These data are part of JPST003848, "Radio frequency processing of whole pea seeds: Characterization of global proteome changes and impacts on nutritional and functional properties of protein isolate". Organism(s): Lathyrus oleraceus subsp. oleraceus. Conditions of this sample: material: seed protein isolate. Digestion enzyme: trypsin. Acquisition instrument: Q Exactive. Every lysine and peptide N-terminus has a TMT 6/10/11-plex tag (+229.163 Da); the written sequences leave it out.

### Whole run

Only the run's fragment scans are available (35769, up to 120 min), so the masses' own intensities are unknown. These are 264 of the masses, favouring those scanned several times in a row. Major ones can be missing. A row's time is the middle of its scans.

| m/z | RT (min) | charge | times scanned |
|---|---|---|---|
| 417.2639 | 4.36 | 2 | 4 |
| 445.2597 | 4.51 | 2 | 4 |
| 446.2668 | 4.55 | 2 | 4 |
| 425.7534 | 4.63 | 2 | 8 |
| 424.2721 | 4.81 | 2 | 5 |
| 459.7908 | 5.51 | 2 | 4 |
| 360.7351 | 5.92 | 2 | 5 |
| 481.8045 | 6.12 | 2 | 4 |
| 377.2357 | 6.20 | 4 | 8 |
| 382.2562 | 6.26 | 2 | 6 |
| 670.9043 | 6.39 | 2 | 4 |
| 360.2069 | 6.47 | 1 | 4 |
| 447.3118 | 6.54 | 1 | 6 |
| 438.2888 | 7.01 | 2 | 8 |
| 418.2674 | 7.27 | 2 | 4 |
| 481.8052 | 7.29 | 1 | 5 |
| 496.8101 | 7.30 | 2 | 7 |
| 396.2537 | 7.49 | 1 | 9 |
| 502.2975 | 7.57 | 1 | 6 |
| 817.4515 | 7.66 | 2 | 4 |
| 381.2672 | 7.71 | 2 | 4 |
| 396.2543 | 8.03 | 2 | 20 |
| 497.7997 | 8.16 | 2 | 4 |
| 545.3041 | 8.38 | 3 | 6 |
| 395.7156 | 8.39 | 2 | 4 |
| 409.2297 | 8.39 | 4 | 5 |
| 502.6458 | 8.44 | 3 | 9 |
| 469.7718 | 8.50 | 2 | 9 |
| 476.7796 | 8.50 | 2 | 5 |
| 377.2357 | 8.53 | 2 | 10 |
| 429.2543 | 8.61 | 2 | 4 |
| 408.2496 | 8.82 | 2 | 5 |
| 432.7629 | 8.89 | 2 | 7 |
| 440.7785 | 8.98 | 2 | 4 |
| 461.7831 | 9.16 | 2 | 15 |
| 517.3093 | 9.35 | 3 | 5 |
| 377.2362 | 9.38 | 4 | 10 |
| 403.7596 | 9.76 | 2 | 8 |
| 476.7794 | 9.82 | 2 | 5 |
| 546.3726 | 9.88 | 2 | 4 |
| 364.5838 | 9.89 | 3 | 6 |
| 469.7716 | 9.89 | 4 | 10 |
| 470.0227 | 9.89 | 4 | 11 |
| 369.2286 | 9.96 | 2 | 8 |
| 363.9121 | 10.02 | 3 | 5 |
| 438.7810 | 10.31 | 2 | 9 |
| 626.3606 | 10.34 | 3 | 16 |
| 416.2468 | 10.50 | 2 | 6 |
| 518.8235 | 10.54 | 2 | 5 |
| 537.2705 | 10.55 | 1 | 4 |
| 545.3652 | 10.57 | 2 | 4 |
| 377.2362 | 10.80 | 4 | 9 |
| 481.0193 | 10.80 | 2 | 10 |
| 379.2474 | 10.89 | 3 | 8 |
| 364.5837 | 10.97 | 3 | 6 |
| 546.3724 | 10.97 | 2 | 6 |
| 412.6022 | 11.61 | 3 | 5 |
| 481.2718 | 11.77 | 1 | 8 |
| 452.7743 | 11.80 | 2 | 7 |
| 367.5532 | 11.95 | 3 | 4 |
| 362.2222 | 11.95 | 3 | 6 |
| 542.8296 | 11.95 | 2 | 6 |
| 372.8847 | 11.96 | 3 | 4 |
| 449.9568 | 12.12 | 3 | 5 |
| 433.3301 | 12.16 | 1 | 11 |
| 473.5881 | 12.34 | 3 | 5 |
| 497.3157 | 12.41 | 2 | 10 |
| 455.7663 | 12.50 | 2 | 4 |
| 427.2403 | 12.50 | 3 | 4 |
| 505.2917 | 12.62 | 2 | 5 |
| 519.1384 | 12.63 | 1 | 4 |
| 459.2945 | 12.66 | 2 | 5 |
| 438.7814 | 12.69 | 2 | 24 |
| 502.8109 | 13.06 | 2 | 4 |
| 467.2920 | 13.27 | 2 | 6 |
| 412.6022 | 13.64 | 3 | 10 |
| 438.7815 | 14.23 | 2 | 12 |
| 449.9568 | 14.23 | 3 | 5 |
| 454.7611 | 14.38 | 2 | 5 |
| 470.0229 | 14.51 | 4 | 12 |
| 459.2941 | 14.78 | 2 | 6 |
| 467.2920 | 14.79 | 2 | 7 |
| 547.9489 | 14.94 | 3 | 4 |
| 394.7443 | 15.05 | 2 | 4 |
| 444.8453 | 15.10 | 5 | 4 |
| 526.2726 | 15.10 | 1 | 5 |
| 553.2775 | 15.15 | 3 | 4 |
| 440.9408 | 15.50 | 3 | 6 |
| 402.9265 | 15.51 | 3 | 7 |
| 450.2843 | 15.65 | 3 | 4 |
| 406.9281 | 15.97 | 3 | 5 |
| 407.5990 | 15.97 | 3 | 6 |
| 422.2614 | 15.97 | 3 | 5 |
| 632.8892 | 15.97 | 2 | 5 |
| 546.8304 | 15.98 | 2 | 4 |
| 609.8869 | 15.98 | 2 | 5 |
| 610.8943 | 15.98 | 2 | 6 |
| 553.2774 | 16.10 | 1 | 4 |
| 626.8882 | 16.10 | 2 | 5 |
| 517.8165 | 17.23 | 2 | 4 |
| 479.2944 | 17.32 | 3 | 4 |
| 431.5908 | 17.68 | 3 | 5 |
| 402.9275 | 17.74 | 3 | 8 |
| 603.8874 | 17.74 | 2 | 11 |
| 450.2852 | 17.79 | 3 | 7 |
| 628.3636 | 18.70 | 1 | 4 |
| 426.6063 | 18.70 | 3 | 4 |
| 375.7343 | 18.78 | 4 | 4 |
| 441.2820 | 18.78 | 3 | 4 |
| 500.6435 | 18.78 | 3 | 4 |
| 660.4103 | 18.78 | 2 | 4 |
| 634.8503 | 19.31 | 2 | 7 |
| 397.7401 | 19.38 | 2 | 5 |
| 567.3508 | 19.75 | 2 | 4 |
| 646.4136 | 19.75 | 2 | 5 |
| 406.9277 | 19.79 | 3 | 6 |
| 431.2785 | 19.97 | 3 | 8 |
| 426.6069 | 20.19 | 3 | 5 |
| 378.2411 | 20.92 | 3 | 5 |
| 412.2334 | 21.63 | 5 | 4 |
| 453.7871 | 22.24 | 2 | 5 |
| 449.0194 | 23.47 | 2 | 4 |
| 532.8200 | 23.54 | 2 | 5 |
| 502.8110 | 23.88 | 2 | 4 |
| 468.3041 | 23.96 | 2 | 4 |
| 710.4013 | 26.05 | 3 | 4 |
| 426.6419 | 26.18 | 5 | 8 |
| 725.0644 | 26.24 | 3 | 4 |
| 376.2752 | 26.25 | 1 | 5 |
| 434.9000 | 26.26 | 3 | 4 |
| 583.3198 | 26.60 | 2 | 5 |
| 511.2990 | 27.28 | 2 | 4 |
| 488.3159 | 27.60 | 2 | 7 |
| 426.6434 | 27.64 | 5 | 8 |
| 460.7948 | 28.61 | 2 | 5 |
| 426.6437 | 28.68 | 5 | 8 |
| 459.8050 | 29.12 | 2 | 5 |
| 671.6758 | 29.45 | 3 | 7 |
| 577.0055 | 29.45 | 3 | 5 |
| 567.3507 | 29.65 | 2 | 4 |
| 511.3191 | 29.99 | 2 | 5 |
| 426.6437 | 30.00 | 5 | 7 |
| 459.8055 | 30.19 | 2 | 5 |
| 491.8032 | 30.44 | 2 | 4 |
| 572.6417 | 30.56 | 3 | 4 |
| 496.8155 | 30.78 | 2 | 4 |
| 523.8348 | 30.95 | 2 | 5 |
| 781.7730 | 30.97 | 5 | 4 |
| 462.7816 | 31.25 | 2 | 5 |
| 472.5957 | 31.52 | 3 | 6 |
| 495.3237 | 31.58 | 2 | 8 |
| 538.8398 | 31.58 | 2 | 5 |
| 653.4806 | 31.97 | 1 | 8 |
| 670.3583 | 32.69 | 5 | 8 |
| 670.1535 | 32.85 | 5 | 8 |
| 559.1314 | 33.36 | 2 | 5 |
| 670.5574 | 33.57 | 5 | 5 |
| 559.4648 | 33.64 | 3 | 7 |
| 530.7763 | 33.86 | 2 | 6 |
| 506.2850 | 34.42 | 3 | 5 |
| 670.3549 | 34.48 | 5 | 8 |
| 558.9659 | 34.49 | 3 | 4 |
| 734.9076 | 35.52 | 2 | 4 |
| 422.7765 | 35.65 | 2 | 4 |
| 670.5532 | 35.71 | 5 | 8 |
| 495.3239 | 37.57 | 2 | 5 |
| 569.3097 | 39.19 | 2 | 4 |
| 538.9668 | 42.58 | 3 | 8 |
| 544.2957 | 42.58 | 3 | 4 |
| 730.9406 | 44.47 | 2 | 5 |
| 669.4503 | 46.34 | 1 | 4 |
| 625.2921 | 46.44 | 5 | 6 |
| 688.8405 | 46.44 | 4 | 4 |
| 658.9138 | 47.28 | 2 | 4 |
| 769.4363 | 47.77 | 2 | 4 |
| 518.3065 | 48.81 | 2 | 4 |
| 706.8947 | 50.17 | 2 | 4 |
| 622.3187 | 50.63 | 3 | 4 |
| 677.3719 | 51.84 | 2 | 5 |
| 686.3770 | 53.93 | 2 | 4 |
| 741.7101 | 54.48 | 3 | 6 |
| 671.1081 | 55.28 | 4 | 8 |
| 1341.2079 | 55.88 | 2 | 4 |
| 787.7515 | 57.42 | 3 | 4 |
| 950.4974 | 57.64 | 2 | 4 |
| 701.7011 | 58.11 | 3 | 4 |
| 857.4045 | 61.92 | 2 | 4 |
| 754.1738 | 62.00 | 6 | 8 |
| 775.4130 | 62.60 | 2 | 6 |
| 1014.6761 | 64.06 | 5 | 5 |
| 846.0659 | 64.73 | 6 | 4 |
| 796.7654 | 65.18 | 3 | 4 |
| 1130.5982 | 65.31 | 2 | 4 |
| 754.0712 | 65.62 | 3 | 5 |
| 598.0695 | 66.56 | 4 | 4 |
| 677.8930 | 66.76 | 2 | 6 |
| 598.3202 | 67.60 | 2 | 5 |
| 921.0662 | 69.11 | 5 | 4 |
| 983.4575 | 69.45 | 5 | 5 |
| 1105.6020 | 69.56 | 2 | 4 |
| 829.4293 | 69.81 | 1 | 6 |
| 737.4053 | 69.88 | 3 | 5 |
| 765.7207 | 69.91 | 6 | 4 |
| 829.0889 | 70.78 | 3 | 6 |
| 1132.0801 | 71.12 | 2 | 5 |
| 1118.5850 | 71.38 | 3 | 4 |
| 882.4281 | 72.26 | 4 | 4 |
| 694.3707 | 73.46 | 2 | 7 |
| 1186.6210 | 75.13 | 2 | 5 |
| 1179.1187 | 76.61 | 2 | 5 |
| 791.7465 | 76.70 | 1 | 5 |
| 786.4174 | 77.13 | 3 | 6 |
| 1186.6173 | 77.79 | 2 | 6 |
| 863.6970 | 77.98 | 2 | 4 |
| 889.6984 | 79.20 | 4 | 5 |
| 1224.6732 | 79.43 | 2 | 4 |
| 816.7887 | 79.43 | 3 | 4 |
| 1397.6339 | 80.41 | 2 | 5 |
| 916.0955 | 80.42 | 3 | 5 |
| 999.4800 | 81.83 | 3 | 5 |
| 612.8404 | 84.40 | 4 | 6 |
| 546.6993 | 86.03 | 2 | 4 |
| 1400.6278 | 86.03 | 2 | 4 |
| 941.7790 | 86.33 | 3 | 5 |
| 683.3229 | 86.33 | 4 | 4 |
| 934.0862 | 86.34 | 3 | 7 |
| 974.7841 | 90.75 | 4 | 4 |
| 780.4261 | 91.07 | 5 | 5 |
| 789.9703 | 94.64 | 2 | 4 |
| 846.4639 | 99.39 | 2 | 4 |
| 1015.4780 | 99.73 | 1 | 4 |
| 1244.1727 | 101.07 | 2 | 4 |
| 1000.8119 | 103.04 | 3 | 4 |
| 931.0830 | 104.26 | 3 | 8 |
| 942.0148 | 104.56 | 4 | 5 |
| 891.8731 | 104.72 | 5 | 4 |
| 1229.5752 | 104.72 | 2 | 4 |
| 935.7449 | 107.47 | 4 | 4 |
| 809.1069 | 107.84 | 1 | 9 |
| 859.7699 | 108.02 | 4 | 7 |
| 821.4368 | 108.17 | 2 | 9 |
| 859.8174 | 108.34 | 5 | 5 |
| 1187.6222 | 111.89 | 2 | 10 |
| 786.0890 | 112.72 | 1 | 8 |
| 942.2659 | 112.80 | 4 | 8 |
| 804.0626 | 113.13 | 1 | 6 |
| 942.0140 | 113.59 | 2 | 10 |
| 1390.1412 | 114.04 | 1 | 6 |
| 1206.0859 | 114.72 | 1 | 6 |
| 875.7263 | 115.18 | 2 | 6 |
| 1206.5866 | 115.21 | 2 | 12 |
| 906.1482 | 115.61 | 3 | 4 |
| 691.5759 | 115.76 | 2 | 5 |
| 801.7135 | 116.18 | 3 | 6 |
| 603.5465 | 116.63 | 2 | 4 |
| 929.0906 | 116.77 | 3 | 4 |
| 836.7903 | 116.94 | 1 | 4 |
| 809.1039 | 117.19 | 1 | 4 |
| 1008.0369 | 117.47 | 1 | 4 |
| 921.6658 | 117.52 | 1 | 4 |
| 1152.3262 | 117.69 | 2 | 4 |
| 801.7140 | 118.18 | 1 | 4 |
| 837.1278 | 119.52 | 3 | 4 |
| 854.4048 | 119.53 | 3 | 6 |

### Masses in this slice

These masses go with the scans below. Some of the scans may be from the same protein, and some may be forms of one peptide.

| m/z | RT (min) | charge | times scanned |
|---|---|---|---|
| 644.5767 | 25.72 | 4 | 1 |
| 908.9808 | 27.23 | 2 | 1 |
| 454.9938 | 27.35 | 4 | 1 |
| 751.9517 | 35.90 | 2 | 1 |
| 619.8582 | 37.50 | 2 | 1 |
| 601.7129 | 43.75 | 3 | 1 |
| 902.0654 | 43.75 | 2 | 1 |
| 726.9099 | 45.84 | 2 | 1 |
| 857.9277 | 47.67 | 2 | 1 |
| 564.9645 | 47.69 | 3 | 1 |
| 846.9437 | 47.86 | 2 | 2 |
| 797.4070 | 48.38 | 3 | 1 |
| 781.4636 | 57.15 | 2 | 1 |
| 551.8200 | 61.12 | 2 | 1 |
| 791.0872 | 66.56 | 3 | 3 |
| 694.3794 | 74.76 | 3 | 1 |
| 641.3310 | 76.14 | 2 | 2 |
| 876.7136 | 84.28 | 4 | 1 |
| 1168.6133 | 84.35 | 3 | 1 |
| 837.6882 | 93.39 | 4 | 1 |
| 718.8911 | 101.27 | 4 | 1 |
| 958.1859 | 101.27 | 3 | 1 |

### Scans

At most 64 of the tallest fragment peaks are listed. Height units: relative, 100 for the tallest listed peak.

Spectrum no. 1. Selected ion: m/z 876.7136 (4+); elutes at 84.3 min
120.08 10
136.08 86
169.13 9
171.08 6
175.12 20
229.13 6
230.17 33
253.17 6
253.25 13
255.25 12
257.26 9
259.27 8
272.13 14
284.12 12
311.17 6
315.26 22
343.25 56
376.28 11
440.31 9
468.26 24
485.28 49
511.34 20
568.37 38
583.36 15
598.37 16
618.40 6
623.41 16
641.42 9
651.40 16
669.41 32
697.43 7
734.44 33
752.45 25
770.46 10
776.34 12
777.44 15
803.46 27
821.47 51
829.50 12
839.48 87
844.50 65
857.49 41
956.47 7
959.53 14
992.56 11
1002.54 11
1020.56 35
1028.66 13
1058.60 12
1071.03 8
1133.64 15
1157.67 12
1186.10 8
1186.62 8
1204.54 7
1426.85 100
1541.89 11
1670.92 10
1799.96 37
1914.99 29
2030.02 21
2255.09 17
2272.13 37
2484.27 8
Candidates: {"IPAGTTSYLVNQDDEEDLRVVDFVIPVNR": 0.99}
Assigned peaks:
- y12, 1426.85
- b7-H2O, 839.48
- Y immonium, 136.08
- y7, 844.50
- b1, 343.25
- y4, 485.28
- b7, 857.49
- b4, 568.37
- y15, 1799.96
- y19, 2272.13
- b8, 1020.56
- whole tag, 230.17
- b5, 669.41
- y16, 1914.99
- b6-H2O, 752.45
- y4-NH3, 468.26
- a1, 315.26
- y17, 2030.02
- b3, 511.34
- y1, 175.12
- y19-NH3, 2255.09
- y5, 598.37
- b5-H2O, 651.40
- b9, 1133.64
- y2-NH3, 272.13
- y8, 959.53
- y9, 1058.60
- a7, 829.50
- y10, 1157.67
- a8, 992.56
- y13, 1541.89
- b8-H2O, 1002.54
- F immonium, 120.08
- b6, 770.46
- y14, 1670.92
- b2, 440.31
- a5, 641.42
- y21, 2484.27
- y18-NH3^2+, 1071.03
- y20^2+, 1186.10
- y6, 697.43
- PVN internal, 311.17

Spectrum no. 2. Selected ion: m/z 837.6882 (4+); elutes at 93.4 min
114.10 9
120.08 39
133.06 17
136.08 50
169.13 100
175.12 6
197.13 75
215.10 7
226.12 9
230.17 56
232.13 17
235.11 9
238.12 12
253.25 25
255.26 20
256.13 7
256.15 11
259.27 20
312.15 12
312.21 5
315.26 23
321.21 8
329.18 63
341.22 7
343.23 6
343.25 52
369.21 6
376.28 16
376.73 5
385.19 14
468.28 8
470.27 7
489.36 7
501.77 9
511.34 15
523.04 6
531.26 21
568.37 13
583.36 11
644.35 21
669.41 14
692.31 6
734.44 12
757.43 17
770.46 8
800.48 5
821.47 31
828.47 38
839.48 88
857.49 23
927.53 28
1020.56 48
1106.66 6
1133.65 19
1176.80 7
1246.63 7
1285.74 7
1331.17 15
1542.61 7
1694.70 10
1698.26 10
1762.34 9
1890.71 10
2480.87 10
Relative to scan 1, the neutral mass is about 156.10 Da lighter. Shared peaks include scan 1's b1, b3, b4, b5, b6, b7, b8 and b9. Moved by the same mass: scan 1's y4 to 329.18 (y3 here).
Candidates: {"IPAGTTSYLVNQDDEEDLRVVDFVIPVN": 0.90}
Assigned peaks:
- PV-CO internal, 169.13
- b7-H2O, 839.48
- PV internal, 197.13
- y3, 329.18
- whole tag, 230.17
- b1, 343.25
- Y immonium, 136.08
- b8, 1020.56
- F immonium, 120.08
- b7, 857.49
- a1, 315.26
- b9, 1133.65
- y2, 232.13
- y1, 133.06
- b3, 511.34
- b5, 669.41
- b4, 568.37
- y3-NH3, 312.15
- PAG internal, 226.12
- b6, 770.46
- y2-NH3, 215.10
- RVVD internal, 470.27

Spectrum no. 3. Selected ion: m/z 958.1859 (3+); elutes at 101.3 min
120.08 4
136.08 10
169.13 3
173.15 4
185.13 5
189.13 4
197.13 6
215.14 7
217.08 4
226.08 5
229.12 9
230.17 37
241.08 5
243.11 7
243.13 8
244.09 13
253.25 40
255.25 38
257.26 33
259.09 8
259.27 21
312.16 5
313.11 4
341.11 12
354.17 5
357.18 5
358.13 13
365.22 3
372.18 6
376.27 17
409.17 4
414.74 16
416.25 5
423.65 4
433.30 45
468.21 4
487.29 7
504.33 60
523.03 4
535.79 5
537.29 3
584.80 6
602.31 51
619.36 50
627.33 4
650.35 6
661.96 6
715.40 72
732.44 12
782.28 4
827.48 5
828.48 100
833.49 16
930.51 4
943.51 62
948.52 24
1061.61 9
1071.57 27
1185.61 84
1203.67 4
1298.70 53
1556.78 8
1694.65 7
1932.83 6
Candidates: {"WADLIDQNIEEIAALDTIDAGK": 0.99}
Assigned peaks:
- b5, 828.48
- b8, 1185.61
- b4, 715.40
- b6, 943.51
- y3, 504.33
- b9, 1298.70
- b3, 602.31
- y4, 619.36
- y2, 433.30
- whole tag, 230.17
- b7, 1071.57
- y7, 948.52
- y1, 376.27
- y6, 833.49
- DQ internal, 244.09
- DQN internal, 358.13
- y5, 732.44
- DL internal, 229.12
- y8, 1061.61
- IE internal, 243.13
- EE internal, 259.09
- b11, 1556.78
- QN internal, 243.11
- b2, 487.29
- TI internal, 215.14
- IEE internal, 372.18
- TI-H2O internal, 197.13
- b1, 416.25
- IA internal, 185.13
- EE-H2O internal, 241.08
- IDQ internal, 357.18
- IEE-H2O internal, 354.17
- y10, 1203.67
- DT internal, 217.08
- y7-H2O, 930.51

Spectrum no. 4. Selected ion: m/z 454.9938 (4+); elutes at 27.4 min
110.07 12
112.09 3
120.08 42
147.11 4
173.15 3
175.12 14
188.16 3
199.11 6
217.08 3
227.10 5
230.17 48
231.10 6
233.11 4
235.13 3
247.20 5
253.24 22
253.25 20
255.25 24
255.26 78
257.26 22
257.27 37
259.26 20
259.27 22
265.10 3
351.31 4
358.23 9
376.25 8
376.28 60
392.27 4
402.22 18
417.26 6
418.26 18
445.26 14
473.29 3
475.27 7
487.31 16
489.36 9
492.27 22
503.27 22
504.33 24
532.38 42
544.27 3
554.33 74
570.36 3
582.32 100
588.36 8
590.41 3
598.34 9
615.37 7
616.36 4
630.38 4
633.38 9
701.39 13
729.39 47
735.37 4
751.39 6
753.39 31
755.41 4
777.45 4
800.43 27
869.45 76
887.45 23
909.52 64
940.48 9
Candidates: {"QSHFASAEPEQK": 0.99}
Assigned peaks:
- b3, 582.32
- b6-H2O, 869.45
- a3, 554.33
- y1, 376.28
- whole tag, 230.17
- b4, 729.39
- F immonium, 120.08
- b5, 800.43
- y2, 504.33
- y2-NH3, 487.31
- b2, 445.26
- a4, 701.39
- H immonium, 110.07
- b1, 358.23
- b7-H2O, 940.48
- y3, 633.38
- y3-H2O, 615.37
- EP-CO internal, 199.11
- a2, 417.26
- EP internal, 227.10
- y3-NH3, 616.36
- b8^2+, 544.27

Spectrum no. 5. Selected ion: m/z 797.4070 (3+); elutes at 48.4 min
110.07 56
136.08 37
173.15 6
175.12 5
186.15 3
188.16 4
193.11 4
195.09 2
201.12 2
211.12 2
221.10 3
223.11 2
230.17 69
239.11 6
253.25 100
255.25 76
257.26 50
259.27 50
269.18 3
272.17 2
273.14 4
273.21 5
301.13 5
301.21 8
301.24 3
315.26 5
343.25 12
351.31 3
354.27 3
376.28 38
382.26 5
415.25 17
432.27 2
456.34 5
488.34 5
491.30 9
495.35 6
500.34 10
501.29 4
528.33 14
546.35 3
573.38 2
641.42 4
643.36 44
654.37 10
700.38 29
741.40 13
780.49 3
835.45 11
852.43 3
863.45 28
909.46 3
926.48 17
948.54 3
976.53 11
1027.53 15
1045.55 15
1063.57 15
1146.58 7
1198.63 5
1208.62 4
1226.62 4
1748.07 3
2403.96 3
Candidates: {"ANLN(deam)GYLSYHTGQSYDK": 0.99}
Assigned peaks:
- whole tag, 230.17
- H immonium, 110.07
- b4, 643.36
- y1, 376.28
- Y immonium, 136.08
- b5, 700.38
- b6, 863.45
- b2, 415.25
- y6, 926.48
- b8, 1063.57
- b8-H2O, 1045.55
- y7, 1027.53
- b3, 528.33
- y4, 741.40
- a6, 835.45
- b7, 976.53
- y3, 654.37
- a3, 500.34
- y2, 491.30
- b1, 301.21
- y8-H2O, 1146.58
- HT internal, 239.11
- YH internal, 301.13
- a1, 273.21
- a9, 1198.63
- b9-H2O, 1208.62
- b9, 1226.62
- YH-CO internal, 273.14
- y5-NH3, 852.43
- a7, 948.54
- HT-CO internal, 211.12
- LS internal, 201.12

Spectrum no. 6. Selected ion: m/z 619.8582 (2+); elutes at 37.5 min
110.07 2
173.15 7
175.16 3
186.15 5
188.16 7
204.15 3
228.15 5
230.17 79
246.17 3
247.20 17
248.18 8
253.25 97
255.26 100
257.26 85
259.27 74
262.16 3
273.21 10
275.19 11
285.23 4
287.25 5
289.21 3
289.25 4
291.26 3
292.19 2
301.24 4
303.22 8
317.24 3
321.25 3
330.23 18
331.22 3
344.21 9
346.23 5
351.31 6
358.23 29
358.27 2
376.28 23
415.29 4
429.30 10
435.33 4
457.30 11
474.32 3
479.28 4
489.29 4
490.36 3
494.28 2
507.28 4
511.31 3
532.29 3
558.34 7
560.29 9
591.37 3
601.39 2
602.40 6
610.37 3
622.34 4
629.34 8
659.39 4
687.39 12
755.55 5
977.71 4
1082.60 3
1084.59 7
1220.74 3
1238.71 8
Candidates: {"GGLGDAYK": 0.25}
Assigned peaks:
- whole tag, 230.17
- y1, 376.28
- b3, 457.30
- a3, 429.30
- b2, 344.21
- b5, 629.34
- parent, 1238.71
- y3, 610.37
- y1-H2O, 358.27

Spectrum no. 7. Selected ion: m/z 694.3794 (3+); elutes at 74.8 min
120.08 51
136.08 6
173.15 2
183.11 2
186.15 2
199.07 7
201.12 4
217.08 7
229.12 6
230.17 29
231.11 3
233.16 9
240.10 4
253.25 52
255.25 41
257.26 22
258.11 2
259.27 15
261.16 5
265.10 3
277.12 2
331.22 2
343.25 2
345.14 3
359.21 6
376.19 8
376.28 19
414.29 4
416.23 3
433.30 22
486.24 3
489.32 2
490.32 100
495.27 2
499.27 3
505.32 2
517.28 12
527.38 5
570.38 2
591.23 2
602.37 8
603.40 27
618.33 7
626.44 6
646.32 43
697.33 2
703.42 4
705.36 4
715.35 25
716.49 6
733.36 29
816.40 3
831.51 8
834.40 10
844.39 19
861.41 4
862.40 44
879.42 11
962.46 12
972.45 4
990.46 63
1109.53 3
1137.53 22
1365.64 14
Candidates: {"EGTESEQFLDLLGGK": 0.99}
Assigned peaks:
- y3, 490.32
- b7, 990.46
- F immonium, 120.08
- b6, 862.40
- b4, 646.32
- b5, 733.36
- whole tag, 230.17
- y4, 603.40
- b5-H2O, 715.35
- y2, 433.30
- b8, 1137.53
- b6-H2O, 844.39
- y1, 376.28
- b10, 1365.64
- a7, 962.46
- b3, 517.28
- a6, 834.40
- FL-CO internal, 233.16
- y6, 831.51
- FLD internal, 376.19
- ES-H2O internal, 199.07
- a4, 618.33
- ES internal, 217.08
- y5, 716.49
- b1, 359.21
- LD internal, 229.12
- FL internal, 261.16
- b7-H2O, 972.45
- EQ-H2O internal, 240.10
- LD-CO internal, 201.12
- a5, 705.36
- b2, 416.23
- SEQ internal, 345.14
- a8, 1109.53
- b3-H2O, 499.27
- a1, 331.22
- EQ internal, 258.11

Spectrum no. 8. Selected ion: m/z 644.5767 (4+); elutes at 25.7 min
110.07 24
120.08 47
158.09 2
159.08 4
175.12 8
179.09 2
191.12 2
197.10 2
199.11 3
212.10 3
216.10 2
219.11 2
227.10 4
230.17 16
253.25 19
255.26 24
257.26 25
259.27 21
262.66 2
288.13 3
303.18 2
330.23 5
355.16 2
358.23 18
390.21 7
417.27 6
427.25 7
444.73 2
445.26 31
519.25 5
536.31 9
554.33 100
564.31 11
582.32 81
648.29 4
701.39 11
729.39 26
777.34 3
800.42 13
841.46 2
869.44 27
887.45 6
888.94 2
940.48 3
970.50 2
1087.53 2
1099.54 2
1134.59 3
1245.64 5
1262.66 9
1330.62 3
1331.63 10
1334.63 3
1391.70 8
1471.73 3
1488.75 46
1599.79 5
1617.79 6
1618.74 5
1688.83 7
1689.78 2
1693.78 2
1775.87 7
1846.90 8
Against scan 4, the neutral mass is about 758.33 Da heavier. Recurring here: that scan's b1, b2, b3, b4 and b5. Shifted by that mass: scan 4's y1 to 1134.59 (y7 here), y2 to 1262.66 (y8 here), y3 to 1391.70 (y9 here).
Candidates: {"QSHFASAEPEQKEEESQR": 0.99}
Assigned peaks:
- a3, 554.33
- b3, 582.32
- F immonium, 120.08
- y10, 1488.75
- b2, 445.26
- b6-H2O, 869.44
- b4, 729.39
- H immonium, 110.07
- b1, 358.23
- whole tag, 230.17
- b5, 800.42
- a4, 701.39
- b3-H2O, 564.31
- y8, 1262.66
- y14, 1846.90
- y1, 175.12
- y9, 1391.70
- y12, 1688.83
- b2-H2O, 427.25
- y3, 390.21
- y13, 1775.87
- y11, 1617.79
- a2, 417.27
- b6, 887.45
- a1, 330.23
- y8-NH3, 1245.64
- y4, 519.25
- y11-H2O, 1599.79
- EP internal, 227.10
- y5, 648.29
- AS internal, 159.08
- EP-CO internal, 199.11
- b7-H2O, 940.48
- y7, 1134.59
- y6, 777.34
- y10-NH3, 1471.73
- FA-CO internal, 191.12
- y2, 303.18
- y1-NH3, 158.09
- FA internal, 219.11
- PEQKE internal, 841.46
- SQ internal, 216.10
- PEQKEE internal, 970.50
- b8, 1087.53
- PEQ internal, 355.16

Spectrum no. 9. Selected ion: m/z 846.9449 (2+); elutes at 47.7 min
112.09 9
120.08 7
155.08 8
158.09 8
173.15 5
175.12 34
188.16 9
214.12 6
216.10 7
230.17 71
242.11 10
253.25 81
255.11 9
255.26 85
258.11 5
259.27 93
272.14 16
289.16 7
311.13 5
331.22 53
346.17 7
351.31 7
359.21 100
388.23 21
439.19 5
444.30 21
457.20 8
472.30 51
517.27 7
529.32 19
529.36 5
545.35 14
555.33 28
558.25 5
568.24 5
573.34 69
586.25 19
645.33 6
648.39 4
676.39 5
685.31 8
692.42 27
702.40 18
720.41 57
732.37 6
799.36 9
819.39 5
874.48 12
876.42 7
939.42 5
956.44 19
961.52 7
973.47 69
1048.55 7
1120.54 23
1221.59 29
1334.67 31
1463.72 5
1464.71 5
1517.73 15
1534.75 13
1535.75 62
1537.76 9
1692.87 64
Candidates: {"ELTFPGSSQEVNR": 0.99}
Assigned peaks:
- b1, 359.21
- whole tag, 230.17
- y9, 973.47
- b3, 573.34
- parent, 1692.87
- b4, 720.41
- a1, 331.22
- b2, 472.30
- y1, 175.12
- y12, 1334.67
- y11, 1221.59
- b3-H2O, 555.33
- a4, 692.42
- y10, 1120.54
- a2, 444.30
- y3, 388.23
- PGSSQE internal, 586.25
- y9-NH3, 956.44
- b4-H2O, 702.40
- y2-NH3, 272.14
- a3, 545.35
- b6, 874.48
- PGS internal, 242.11
- R-NH3 immonium, 112.09
- PGSSQ internal, 457.20
- y1-NH3, 158.09
- PG internal, 155.08
- b7, 961.52
- b8, 1048.55
- F immonium, 120.08
- y2, 289.16
- y8, 876.42
- SQ internal, 216.10
- y4, 517.27
- y6, 732.37
- y5, 645.33
- VN internal, 214.12
- QE internal, 258.11
- y7, 819.39

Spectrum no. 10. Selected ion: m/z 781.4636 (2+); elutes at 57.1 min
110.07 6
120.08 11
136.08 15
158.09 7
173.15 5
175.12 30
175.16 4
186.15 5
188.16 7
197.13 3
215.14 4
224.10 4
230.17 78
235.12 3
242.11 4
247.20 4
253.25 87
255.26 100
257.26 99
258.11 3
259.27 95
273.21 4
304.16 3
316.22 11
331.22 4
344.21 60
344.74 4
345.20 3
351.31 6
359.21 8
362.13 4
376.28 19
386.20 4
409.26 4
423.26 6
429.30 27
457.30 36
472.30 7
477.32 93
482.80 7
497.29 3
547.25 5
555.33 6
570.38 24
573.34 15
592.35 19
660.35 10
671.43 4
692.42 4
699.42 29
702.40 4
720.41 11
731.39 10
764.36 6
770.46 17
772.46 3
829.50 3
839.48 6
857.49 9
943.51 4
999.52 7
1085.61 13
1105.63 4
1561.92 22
Candidates: {"NILEASLN(deam)TK": 0.99}
Assigned peaks:
- y2, 477.32
- whole tag, 230.17
- b1, 344.21
- b2, 457.30
- b4, 699.42
- a2, 429.30
- b3, 570.38
- parent, 1561.92
- y3, 592.35
- y1, 376.28
- b5, 770.46
- b8, 1085.61
- a1, 316.22
- b6, 857.49
- b6-H2O, 839.48
- a4, 671.43
- y8, 1105.63
- parent-H2O^2+, 772.46
- a6, 829.50

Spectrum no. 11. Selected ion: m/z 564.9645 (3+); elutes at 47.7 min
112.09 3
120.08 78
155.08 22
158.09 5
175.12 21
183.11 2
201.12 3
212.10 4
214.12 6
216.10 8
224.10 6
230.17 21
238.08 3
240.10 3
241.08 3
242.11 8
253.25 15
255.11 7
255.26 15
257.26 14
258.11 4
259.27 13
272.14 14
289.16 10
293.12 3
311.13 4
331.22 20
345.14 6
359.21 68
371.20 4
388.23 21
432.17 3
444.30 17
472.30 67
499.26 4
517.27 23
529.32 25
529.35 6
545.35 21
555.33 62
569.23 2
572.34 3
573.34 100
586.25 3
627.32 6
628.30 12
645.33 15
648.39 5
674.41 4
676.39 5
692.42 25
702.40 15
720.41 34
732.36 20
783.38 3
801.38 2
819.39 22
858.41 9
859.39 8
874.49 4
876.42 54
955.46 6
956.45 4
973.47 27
The same neutral mass as scan 9, in a different charge state and at about the same time. The peaks in common include scan 9's y2, y3, y4, y5, y6, y7, y8 and y9.
Candidates: {"ELTFPGSSQEVNR": 0.99}
Assigned peaks:
- b3, 573.34
- F immonium, 120.08
- b1, 359.21
- b2, 472.30
- b3-H2O, 555.33
- y8, 876.42
- b4, 720.41
- y9, 973.47
- a4, 692.42
- y4, 517.27
- PG internal, 155.08
- y7, 819.39
- whole tag, 230.17
- y1, 175.12
- y3, 388.23
- a3, 545.35
- y6, 732.36
- a1, 331.22
- a2, 444.30
- b4-H2O, 702.40
- y5, 645.33
- y2-NH3, 272.14
- y5-NH3, 628.30
- y2, 289.16
- y8-H2O, 858.41
- PGS internal, 242.11
- SQ internal, 216.10
- y8-NH3, 859.39
- VN internal, 214.12
- PGS-H2O internal, 224.10
- y5-H2O, 627.32
- y9-H2O, 955.46
- SQE internal, 345.14
- y1-NH3, 158.09
- y9-NH3, 956.45
- QE internal, 258.11
- y3-NH3, 371.20
- y4-H2O, 499.26
- b6, 874.49
- R-NH3 immonium, 112.09
- PGSSQE internal, 586.25
- QE-H2O internal, 240.10
- SSQE internal, 432.17
- y7-H2O, 801.38

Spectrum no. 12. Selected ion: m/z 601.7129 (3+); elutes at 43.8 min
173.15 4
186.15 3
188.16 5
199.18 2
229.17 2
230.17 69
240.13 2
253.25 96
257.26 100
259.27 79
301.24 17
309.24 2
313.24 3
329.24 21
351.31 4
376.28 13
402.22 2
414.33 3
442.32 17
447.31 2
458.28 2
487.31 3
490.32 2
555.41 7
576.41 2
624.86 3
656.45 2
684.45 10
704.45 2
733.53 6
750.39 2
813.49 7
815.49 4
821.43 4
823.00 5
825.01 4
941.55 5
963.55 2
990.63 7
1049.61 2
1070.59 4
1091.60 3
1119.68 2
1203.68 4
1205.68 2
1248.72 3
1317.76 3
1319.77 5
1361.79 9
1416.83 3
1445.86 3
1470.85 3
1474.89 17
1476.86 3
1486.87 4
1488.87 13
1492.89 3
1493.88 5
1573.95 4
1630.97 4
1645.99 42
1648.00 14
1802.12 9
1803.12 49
Candidates: {"VLLEEQEKK": 0.99}
Assigned peaks:
- whole tag, 230.17
- parent, 1803.12
- b1, 329.24
- b2, 442.32
- a1, 301.24
- y8, 1474.89
- y1, 376.28
- b4, 684.45
- y7, 1361.79
- b5, 813.49
- b3, 555.41
- y4, 990.63
- y2, 733.53
- b6, 941.55
- b7, 1070.59
- y6^2+, 624.86
- y6, 1248.72
- y4-NH3^2+, 487.31
- a2, 414.33
- y5, 1119.68
- a4, 656.45

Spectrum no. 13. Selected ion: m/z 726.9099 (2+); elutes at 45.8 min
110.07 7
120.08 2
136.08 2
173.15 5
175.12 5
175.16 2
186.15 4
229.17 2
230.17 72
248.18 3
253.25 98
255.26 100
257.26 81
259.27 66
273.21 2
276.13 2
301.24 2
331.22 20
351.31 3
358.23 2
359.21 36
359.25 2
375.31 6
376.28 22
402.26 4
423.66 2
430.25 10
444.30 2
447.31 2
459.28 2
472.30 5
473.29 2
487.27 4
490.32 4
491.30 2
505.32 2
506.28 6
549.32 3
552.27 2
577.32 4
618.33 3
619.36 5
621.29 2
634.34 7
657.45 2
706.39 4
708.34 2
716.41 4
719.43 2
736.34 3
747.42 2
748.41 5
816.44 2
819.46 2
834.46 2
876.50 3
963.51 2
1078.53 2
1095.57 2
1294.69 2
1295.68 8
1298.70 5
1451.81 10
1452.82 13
Candidates: {"EAFGLSENK": 0.99}
Assigned peaks:
- whole tag, 230.17
- b1, 359.21
- y1, 376.28
- a1, 331.22
- parent, 1452.82
- b2, 430.25
- b4, 634.34
- y3, 619.36
- b3, 577.32
- y4, 706.39
- a2, 402.26
- y2, 490.32
- y6, 876.50
- a3, 549.32
- b6, 834.46
- F immonium, 120.08
- a5, 719.43
- y2-NH3, 473.29
- b5, 747.42
- y1-NH3, 359.25

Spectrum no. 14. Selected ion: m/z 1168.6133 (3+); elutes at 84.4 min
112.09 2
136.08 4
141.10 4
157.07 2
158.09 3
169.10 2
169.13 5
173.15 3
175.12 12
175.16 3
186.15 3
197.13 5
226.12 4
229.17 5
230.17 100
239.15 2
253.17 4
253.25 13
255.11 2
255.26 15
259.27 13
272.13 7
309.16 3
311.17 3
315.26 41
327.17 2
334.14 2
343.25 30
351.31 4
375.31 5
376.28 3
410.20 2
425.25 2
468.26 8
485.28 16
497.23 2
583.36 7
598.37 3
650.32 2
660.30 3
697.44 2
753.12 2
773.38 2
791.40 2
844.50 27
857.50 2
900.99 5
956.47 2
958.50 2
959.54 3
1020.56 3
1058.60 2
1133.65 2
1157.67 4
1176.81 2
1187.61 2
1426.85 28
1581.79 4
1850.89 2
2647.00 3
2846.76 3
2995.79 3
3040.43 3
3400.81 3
The same neutral mass as scan 1, at another charge and at about the same time. The peaks in common include that scan's y4, y5, y6, y7, y8, y9, y10 and y12.
Candidates: {"IPAGTTSYLVNQDDEEDLRVVDFVIPVNR": 0.90}
Assigned peaks:
- whole tag, 230.17
- a1, 315.26
- b1, 343.25
- y12, 1426.85
- y7, 844.50
- y4, 485.28
- y1, 175.12
- y4-NH3, 468.26
- y2-NH3, 272.13
- PV internal, 197.13
- PV-CO internal, 169.13
- PAG internal, 226.12
- y10, 1157.67
- PA-CO internal, 141.10
- Y immonium, 136.08
- y5, 598.37
- y8, 959.54
- b8, 1020.56
- PVN internal, 311.17
- y1-NH3, 158.09
- y9, 1058.60
- PAGT internal, 327.17
- PA internal, 169.10
- b7, 857.50
- y6, 697.44
- b9, 1133.65
- R-NH3 immonium, 112.09

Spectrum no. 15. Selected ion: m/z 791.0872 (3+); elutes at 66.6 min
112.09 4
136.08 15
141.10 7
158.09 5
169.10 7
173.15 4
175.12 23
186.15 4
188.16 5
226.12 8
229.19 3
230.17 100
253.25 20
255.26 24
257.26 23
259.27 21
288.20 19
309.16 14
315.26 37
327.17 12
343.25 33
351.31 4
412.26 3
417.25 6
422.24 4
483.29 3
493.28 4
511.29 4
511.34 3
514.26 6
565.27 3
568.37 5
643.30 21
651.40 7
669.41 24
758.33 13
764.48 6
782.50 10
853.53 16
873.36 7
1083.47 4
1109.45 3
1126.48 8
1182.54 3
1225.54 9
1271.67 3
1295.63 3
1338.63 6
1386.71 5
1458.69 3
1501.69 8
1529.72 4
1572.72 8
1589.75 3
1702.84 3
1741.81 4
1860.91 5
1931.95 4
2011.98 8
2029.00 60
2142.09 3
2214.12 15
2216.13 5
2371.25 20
Candidates: no confident match

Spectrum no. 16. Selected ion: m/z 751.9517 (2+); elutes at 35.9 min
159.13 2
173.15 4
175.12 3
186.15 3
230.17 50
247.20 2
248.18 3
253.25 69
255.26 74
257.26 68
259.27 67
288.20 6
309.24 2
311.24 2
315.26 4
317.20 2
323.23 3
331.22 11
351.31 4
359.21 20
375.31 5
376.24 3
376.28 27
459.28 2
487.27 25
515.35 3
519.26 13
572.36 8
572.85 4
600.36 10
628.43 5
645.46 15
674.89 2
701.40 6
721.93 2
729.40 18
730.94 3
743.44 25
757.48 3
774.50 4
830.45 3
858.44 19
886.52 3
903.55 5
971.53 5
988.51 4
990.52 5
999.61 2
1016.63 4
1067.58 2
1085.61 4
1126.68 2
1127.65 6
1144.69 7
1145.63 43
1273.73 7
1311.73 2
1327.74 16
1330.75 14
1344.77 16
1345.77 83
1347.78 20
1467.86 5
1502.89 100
Candidates: {"EQIEELRK": 0.99}
Assigned peaks:
- parent, 1502.89
- whole tag, 230.17
- y1, 376.28
- parent-NH3^2+, 743.44
- b2, 487.27
- b1, 359.21
- b5, 858.44
- b4, 729.40
- y3, 645.46
- a1, 331.22
- b3, 600.36
- a3, 572.36
- y7, 1144.69
- a4, 701.40
- y5, 903.55
- y3-NH3, 628.43
- b6, 971.53
- y4, 774.50
- y7^2+, 572.85
- y6, 1016.63
- a5, 830.45
- y4-NH3, 757.48
- y2-NH3, 515.35
- y5-NH3, 886.52
- a2, 459.28
- y7-H2O, 1126.68
- y6-NH3, 999.61

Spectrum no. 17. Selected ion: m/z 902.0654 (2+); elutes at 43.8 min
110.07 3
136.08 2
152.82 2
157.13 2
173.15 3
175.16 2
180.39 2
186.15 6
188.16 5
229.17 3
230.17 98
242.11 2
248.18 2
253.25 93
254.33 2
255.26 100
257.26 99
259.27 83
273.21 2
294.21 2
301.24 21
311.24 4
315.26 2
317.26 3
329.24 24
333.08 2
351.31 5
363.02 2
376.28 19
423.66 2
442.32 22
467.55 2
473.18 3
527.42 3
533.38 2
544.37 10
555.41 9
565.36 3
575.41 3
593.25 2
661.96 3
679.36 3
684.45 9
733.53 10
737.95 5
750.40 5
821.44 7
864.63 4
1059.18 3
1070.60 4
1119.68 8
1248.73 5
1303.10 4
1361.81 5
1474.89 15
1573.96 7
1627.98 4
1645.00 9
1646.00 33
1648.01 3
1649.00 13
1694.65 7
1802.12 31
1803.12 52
Same neutral mass as scan 12, in a different charge state and at about the same time. Shared peaks include that scan's b4, b7, y1, y2, y5, y6, y7 and y8.
Candidates: {"VLLEEQEKK": 0.99}
Assigned peaks:
- whole tag, 230.17
- parent, 1803.12
- b1, 329.24
- b2, 442.32
- a1, 301.24
- y1, 376.28
- y8, 1474.89
- y2, 733.53
- b3, 555.41
- b4, 684.45
- y5, 1119.68
- y8^2+, 737.95
- y7, 1361.81
- y6, 1248.73
- b7, 1070.60
- a3, 527.42

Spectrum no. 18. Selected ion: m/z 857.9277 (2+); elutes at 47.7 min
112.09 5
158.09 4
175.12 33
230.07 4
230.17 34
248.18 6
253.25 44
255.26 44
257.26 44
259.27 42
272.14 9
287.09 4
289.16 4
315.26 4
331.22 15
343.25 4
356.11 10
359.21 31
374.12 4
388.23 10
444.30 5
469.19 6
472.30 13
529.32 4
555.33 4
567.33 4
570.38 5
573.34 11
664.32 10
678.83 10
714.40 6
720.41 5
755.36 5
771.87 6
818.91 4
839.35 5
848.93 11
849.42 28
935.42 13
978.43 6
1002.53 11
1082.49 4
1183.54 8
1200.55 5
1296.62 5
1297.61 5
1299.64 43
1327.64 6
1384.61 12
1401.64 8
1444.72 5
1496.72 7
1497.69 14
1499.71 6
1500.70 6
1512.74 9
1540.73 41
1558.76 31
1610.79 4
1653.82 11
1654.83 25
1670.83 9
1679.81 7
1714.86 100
Relative to scan 9, the neutral mass is about 21.97 Da heavier. Shared peaks include scan 9's b1, b2, b3, b4, y1, y2 and y3.
Candidates: {"ELTFPGSSQEVNR, carrying a sodium ion in place of a proton (+21.982 Da) at an undetermined site": 0.90}
Assigned peaks:
- parent, 1714.86
- a10, 1299.64
- whole tag, 230.17
- y1, 175.12
- b1, 359.21
- parent-NH3^2+, 849.42
- a1, 331.22
- b2, 472.30
- b3, 573.34
- parent-H2O^2+, 848.93
- y3, 388.23
- y12^2+, 678.83
- y2-NH3, 272.14
- y9-NH3, 978.43
- b10, 1327.64
- a2, 444.30
- b4, 720.41
- R-NH3 immonium, 112.09
- y2, 289.16
- b3-H2O, 555.33
- y1-NH3, 158.09

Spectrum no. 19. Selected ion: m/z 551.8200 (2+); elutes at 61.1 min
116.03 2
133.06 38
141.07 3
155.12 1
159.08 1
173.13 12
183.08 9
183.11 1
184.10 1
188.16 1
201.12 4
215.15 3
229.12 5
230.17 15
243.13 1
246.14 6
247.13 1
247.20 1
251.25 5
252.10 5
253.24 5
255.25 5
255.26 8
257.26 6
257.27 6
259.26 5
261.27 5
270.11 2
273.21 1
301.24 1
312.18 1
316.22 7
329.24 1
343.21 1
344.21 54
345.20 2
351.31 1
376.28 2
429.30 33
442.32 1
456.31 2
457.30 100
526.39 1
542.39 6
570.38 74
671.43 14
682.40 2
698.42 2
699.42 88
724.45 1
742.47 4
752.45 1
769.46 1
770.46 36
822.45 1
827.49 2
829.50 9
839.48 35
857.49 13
Relative to scan 10, this peptide measures about 459.29 Da lighter. Recurring here: that scan's b1, b2, b3, b4, b5 and b6. Moved by the same mass: scan 10's y3 to 133.06 (y1 here).
Candidates: {"NILEASLN": 0.99}
Assigned peaks:
- b2, 457.30
- b4, 699.42
- b3, 570.38
- b1, 344.21
- y1, 133.06
- b5, 770.46
- b6-H2O, 839.48
- a2, 429.30
- whole tag, 230.17
- a4, 671.43
- b6, 857.49
- SL-CO internal, 173.13
- a6, 829.50
- a1, 316.22
- a3, 542.39
- y2, 246.14
- y2-NH3, 229.12
- a5, 742.47
- SL internal, 201.12
- AS-H2O internal, 141.07
- y1-NH3, 116.03
- b4-NH3, 682.40
- AS internal, 159.08
- LE internal, 243.13
- b5-H2O, 752.45
- SL-H2O internal, 183.11

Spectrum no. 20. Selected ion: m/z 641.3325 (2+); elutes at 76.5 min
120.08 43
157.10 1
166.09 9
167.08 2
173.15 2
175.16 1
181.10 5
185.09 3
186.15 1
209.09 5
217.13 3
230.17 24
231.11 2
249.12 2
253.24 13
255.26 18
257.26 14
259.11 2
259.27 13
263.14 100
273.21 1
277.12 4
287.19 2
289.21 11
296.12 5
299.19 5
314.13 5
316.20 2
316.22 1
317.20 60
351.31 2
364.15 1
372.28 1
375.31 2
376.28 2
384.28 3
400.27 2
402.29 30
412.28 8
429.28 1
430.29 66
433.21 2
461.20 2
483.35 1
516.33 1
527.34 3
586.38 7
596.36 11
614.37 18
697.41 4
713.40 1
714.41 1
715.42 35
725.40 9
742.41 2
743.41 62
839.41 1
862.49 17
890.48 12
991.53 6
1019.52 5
Candidates: {"SLPSEFEPF": 0.99}
Assigned peaks:
- y2, 263.14
- b2, 430.29
- b5, 743.41
- b1, 317.20
- F immonium, 120.08
- a5, 715.42
- a2, 402.29
- whole tag, 230.17
- b4, 614.37
- a6, 862.49
- b6, 890.48
- a1, 289.21
- b4-H2O, 596.36
- b5-H2O, 725.40
- y1, 166.09
- b2-H2O, 412.28
- a4, 586.38
- a7, 991.53
- PSE internal, 314.13
- PSE-H2O internal, 296.12
- b7, 1019.52
- EF internal, 277.12
- b3, 527.34
- PS internal, 185.09
- EF-CO internal, 249.12
- PSEF internal, 461.20
- EF-H2O internal, 259.11
- PS-H2O internal, 167.08
- SEF internal, 364.15
- PS-CO internal, 157.10

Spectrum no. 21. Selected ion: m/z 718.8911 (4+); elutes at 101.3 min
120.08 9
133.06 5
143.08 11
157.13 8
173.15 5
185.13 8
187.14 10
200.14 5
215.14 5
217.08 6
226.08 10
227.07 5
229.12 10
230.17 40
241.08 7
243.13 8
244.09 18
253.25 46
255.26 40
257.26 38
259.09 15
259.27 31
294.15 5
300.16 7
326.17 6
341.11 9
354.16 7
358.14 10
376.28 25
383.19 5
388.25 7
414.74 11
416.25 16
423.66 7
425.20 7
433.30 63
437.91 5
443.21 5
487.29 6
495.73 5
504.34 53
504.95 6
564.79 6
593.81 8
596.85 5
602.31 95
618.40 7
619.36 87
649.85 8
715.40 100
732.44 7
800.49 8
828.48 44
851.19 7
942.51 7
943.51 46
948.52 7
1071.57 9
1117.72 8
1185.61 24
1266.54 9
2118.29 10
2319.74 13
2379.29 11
The same neutral mass as scan 3, at another charge and at about the same time. The peaks in common include that scan's b7, b8, y1, y2, y3, y4, y5 and y7.
Candidates: {"WADLIDQNIEEIAALDTIDAGK": 0.99}
Assigned peaks:
- b4, 715.40
- b3, 602.31
- y4, 619.36
- y2, 433.30
- y3, 504.34
- b6, 943.51
- b5, 828.48
- whole tag, 230.17
- y1, 376.28
- b8, 1185.61
- DQ internal, 244.09
- b1, 416.25
- EE internal, 259.09
- AA internal, 143.08
- DL internal, 229.12
- TI-CO internal, 187.14
- DQN internal, 358.14
- b7, 1071.57
- a5, 800.49
- IE internal, 243.13
- IA internal, 185.13
- IA-CO internal, 157.13
- a1, 388.25
- y7, 948.52
- ADL internal, 300.16
- y5, 732.44
- EE-H2O internal, 241.08
- DT internal, 217.08
- b2, 487.29
- TI internal, 215.14
- EEIA internal, 443.21

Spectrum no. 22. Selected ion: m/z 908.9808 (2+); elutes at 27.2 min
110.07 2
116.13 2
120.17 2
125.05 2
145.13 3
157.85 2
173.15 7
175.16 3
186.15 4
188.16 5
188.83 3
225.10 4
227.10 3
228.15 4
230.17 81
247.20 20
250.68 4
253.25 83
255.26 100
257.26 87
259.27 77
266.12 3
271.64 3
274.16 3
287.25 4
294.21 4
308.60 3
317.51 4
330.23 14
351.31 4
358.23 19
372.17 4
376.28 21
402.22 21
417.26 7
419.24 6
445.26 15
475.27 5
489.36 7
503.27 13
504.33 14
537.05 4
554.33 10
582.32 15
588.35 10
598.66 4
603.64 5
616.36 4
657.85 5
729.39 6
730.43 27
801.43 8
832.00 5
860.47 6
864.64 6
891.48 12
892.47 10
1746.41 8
The same neutral mass as scan 4, at another charge and at about the same time. Recurring here: that scan's b1, b2, b3, b4, y1 and y2.
Candidates: {"QSHFASAEPEQK": 0.99}
Assigned peaks:
- whole tag, 230.17
- y4, 730.43
- y1, 376.28
- b1, 358.23
- b3, 582.32
- b2, 445.26
- y2, 504.33
- a1, 330.23
- a3, 554.33
- a2, 417.26
- b4, 729.39
- H immonium, 110.07

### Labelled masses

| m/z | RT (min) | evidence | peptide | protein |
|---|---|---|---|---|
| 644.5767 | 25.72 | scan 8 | QSHFASAEPEQKEEESQR | CVCA |
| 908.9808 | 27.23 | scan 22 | QSHFASAEPEQK | CVCA |
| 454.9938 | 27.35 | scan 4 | QSHFASAEPEQK | CVCA |
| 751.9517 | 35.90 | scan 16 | EQIEELRK | CVCA |
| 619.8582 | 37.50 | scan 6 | GGLGDAYK (only a guess) | Villin-4 (A0A9D5GYM0), if the peptide is right |
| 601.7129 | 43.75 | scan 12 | VLLEEQEKK | CVCA |
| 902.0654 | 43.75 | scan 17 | VLLEEQEKK | CVCA |
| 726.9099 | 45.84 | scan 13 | EAFGLSENK | CVCA |
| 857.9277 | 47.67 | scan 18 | ELTFPGSSQEVNR with a sodium ion in place of a proton (+21.982 Da); the site is not settled | CVCA |
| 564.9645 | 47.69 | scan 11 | ELTFPGSSQEVNR | CVCA |
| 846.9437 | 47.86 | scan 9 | ELTFPGSSQEVNR | CVCA |
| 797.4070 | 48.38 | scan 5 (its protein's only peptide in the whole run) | ANLN(deam)GYLSYHTGQSYDK | ATP-dependent Clp protease proteolytic subunit (A0A9D5AB12) (rests on one peptide) |
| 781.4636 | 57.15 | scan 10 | NILEASLN(deam)TK | CVCA |
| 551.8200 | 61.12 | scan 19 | NILEASLN | CVCA |
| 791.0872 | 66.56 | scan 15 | unassigned | - |
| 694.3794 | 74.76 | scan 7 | EGTESEQFLDLLGGK | Villin-4 (A0A9D5GYM0) |
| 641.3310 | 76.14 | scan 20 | SLPSEFEPF | CVCA |
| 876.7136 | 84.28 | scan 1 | IPAGTTSYLVNQDDEEDLRVVDFVIPVNR | CVCA |
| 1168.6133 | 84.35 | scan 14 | IPAGTTSYLVNQDDEEDLRVVDFVIPVNR | CVCA |
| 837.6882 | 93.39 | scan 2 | IPAGTTSYLVNQDDEEDLRVVDFVIPVN | CVCA |
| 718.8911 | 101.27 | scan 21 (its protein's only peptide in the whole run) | WADLIDQNIEEIAALDTIDAGK | Aldehyde dehydrogenase 1 (A0A9D4YQ55) (rests on one peptide) |
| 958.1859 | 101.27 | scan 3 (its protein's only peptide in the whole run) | WADLIDQNIEEIAALDTIDAGK | Aldehyde dehydrogenase 1 (A0A9D4YQ55) (rests on one peptide) |

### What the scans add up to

- Scans 1, 2, 4, 8, 9, 10, 11, 12, 13, 14, 16, 17, 18, 19, 20 and 22: 11 peptides of Convicilin (CVCA, P13915). These scans cover residues 246-274, 279-287, 297-306, 313-321, 346-353, 362-370, 522-534 and 541-558 of its 571 residues.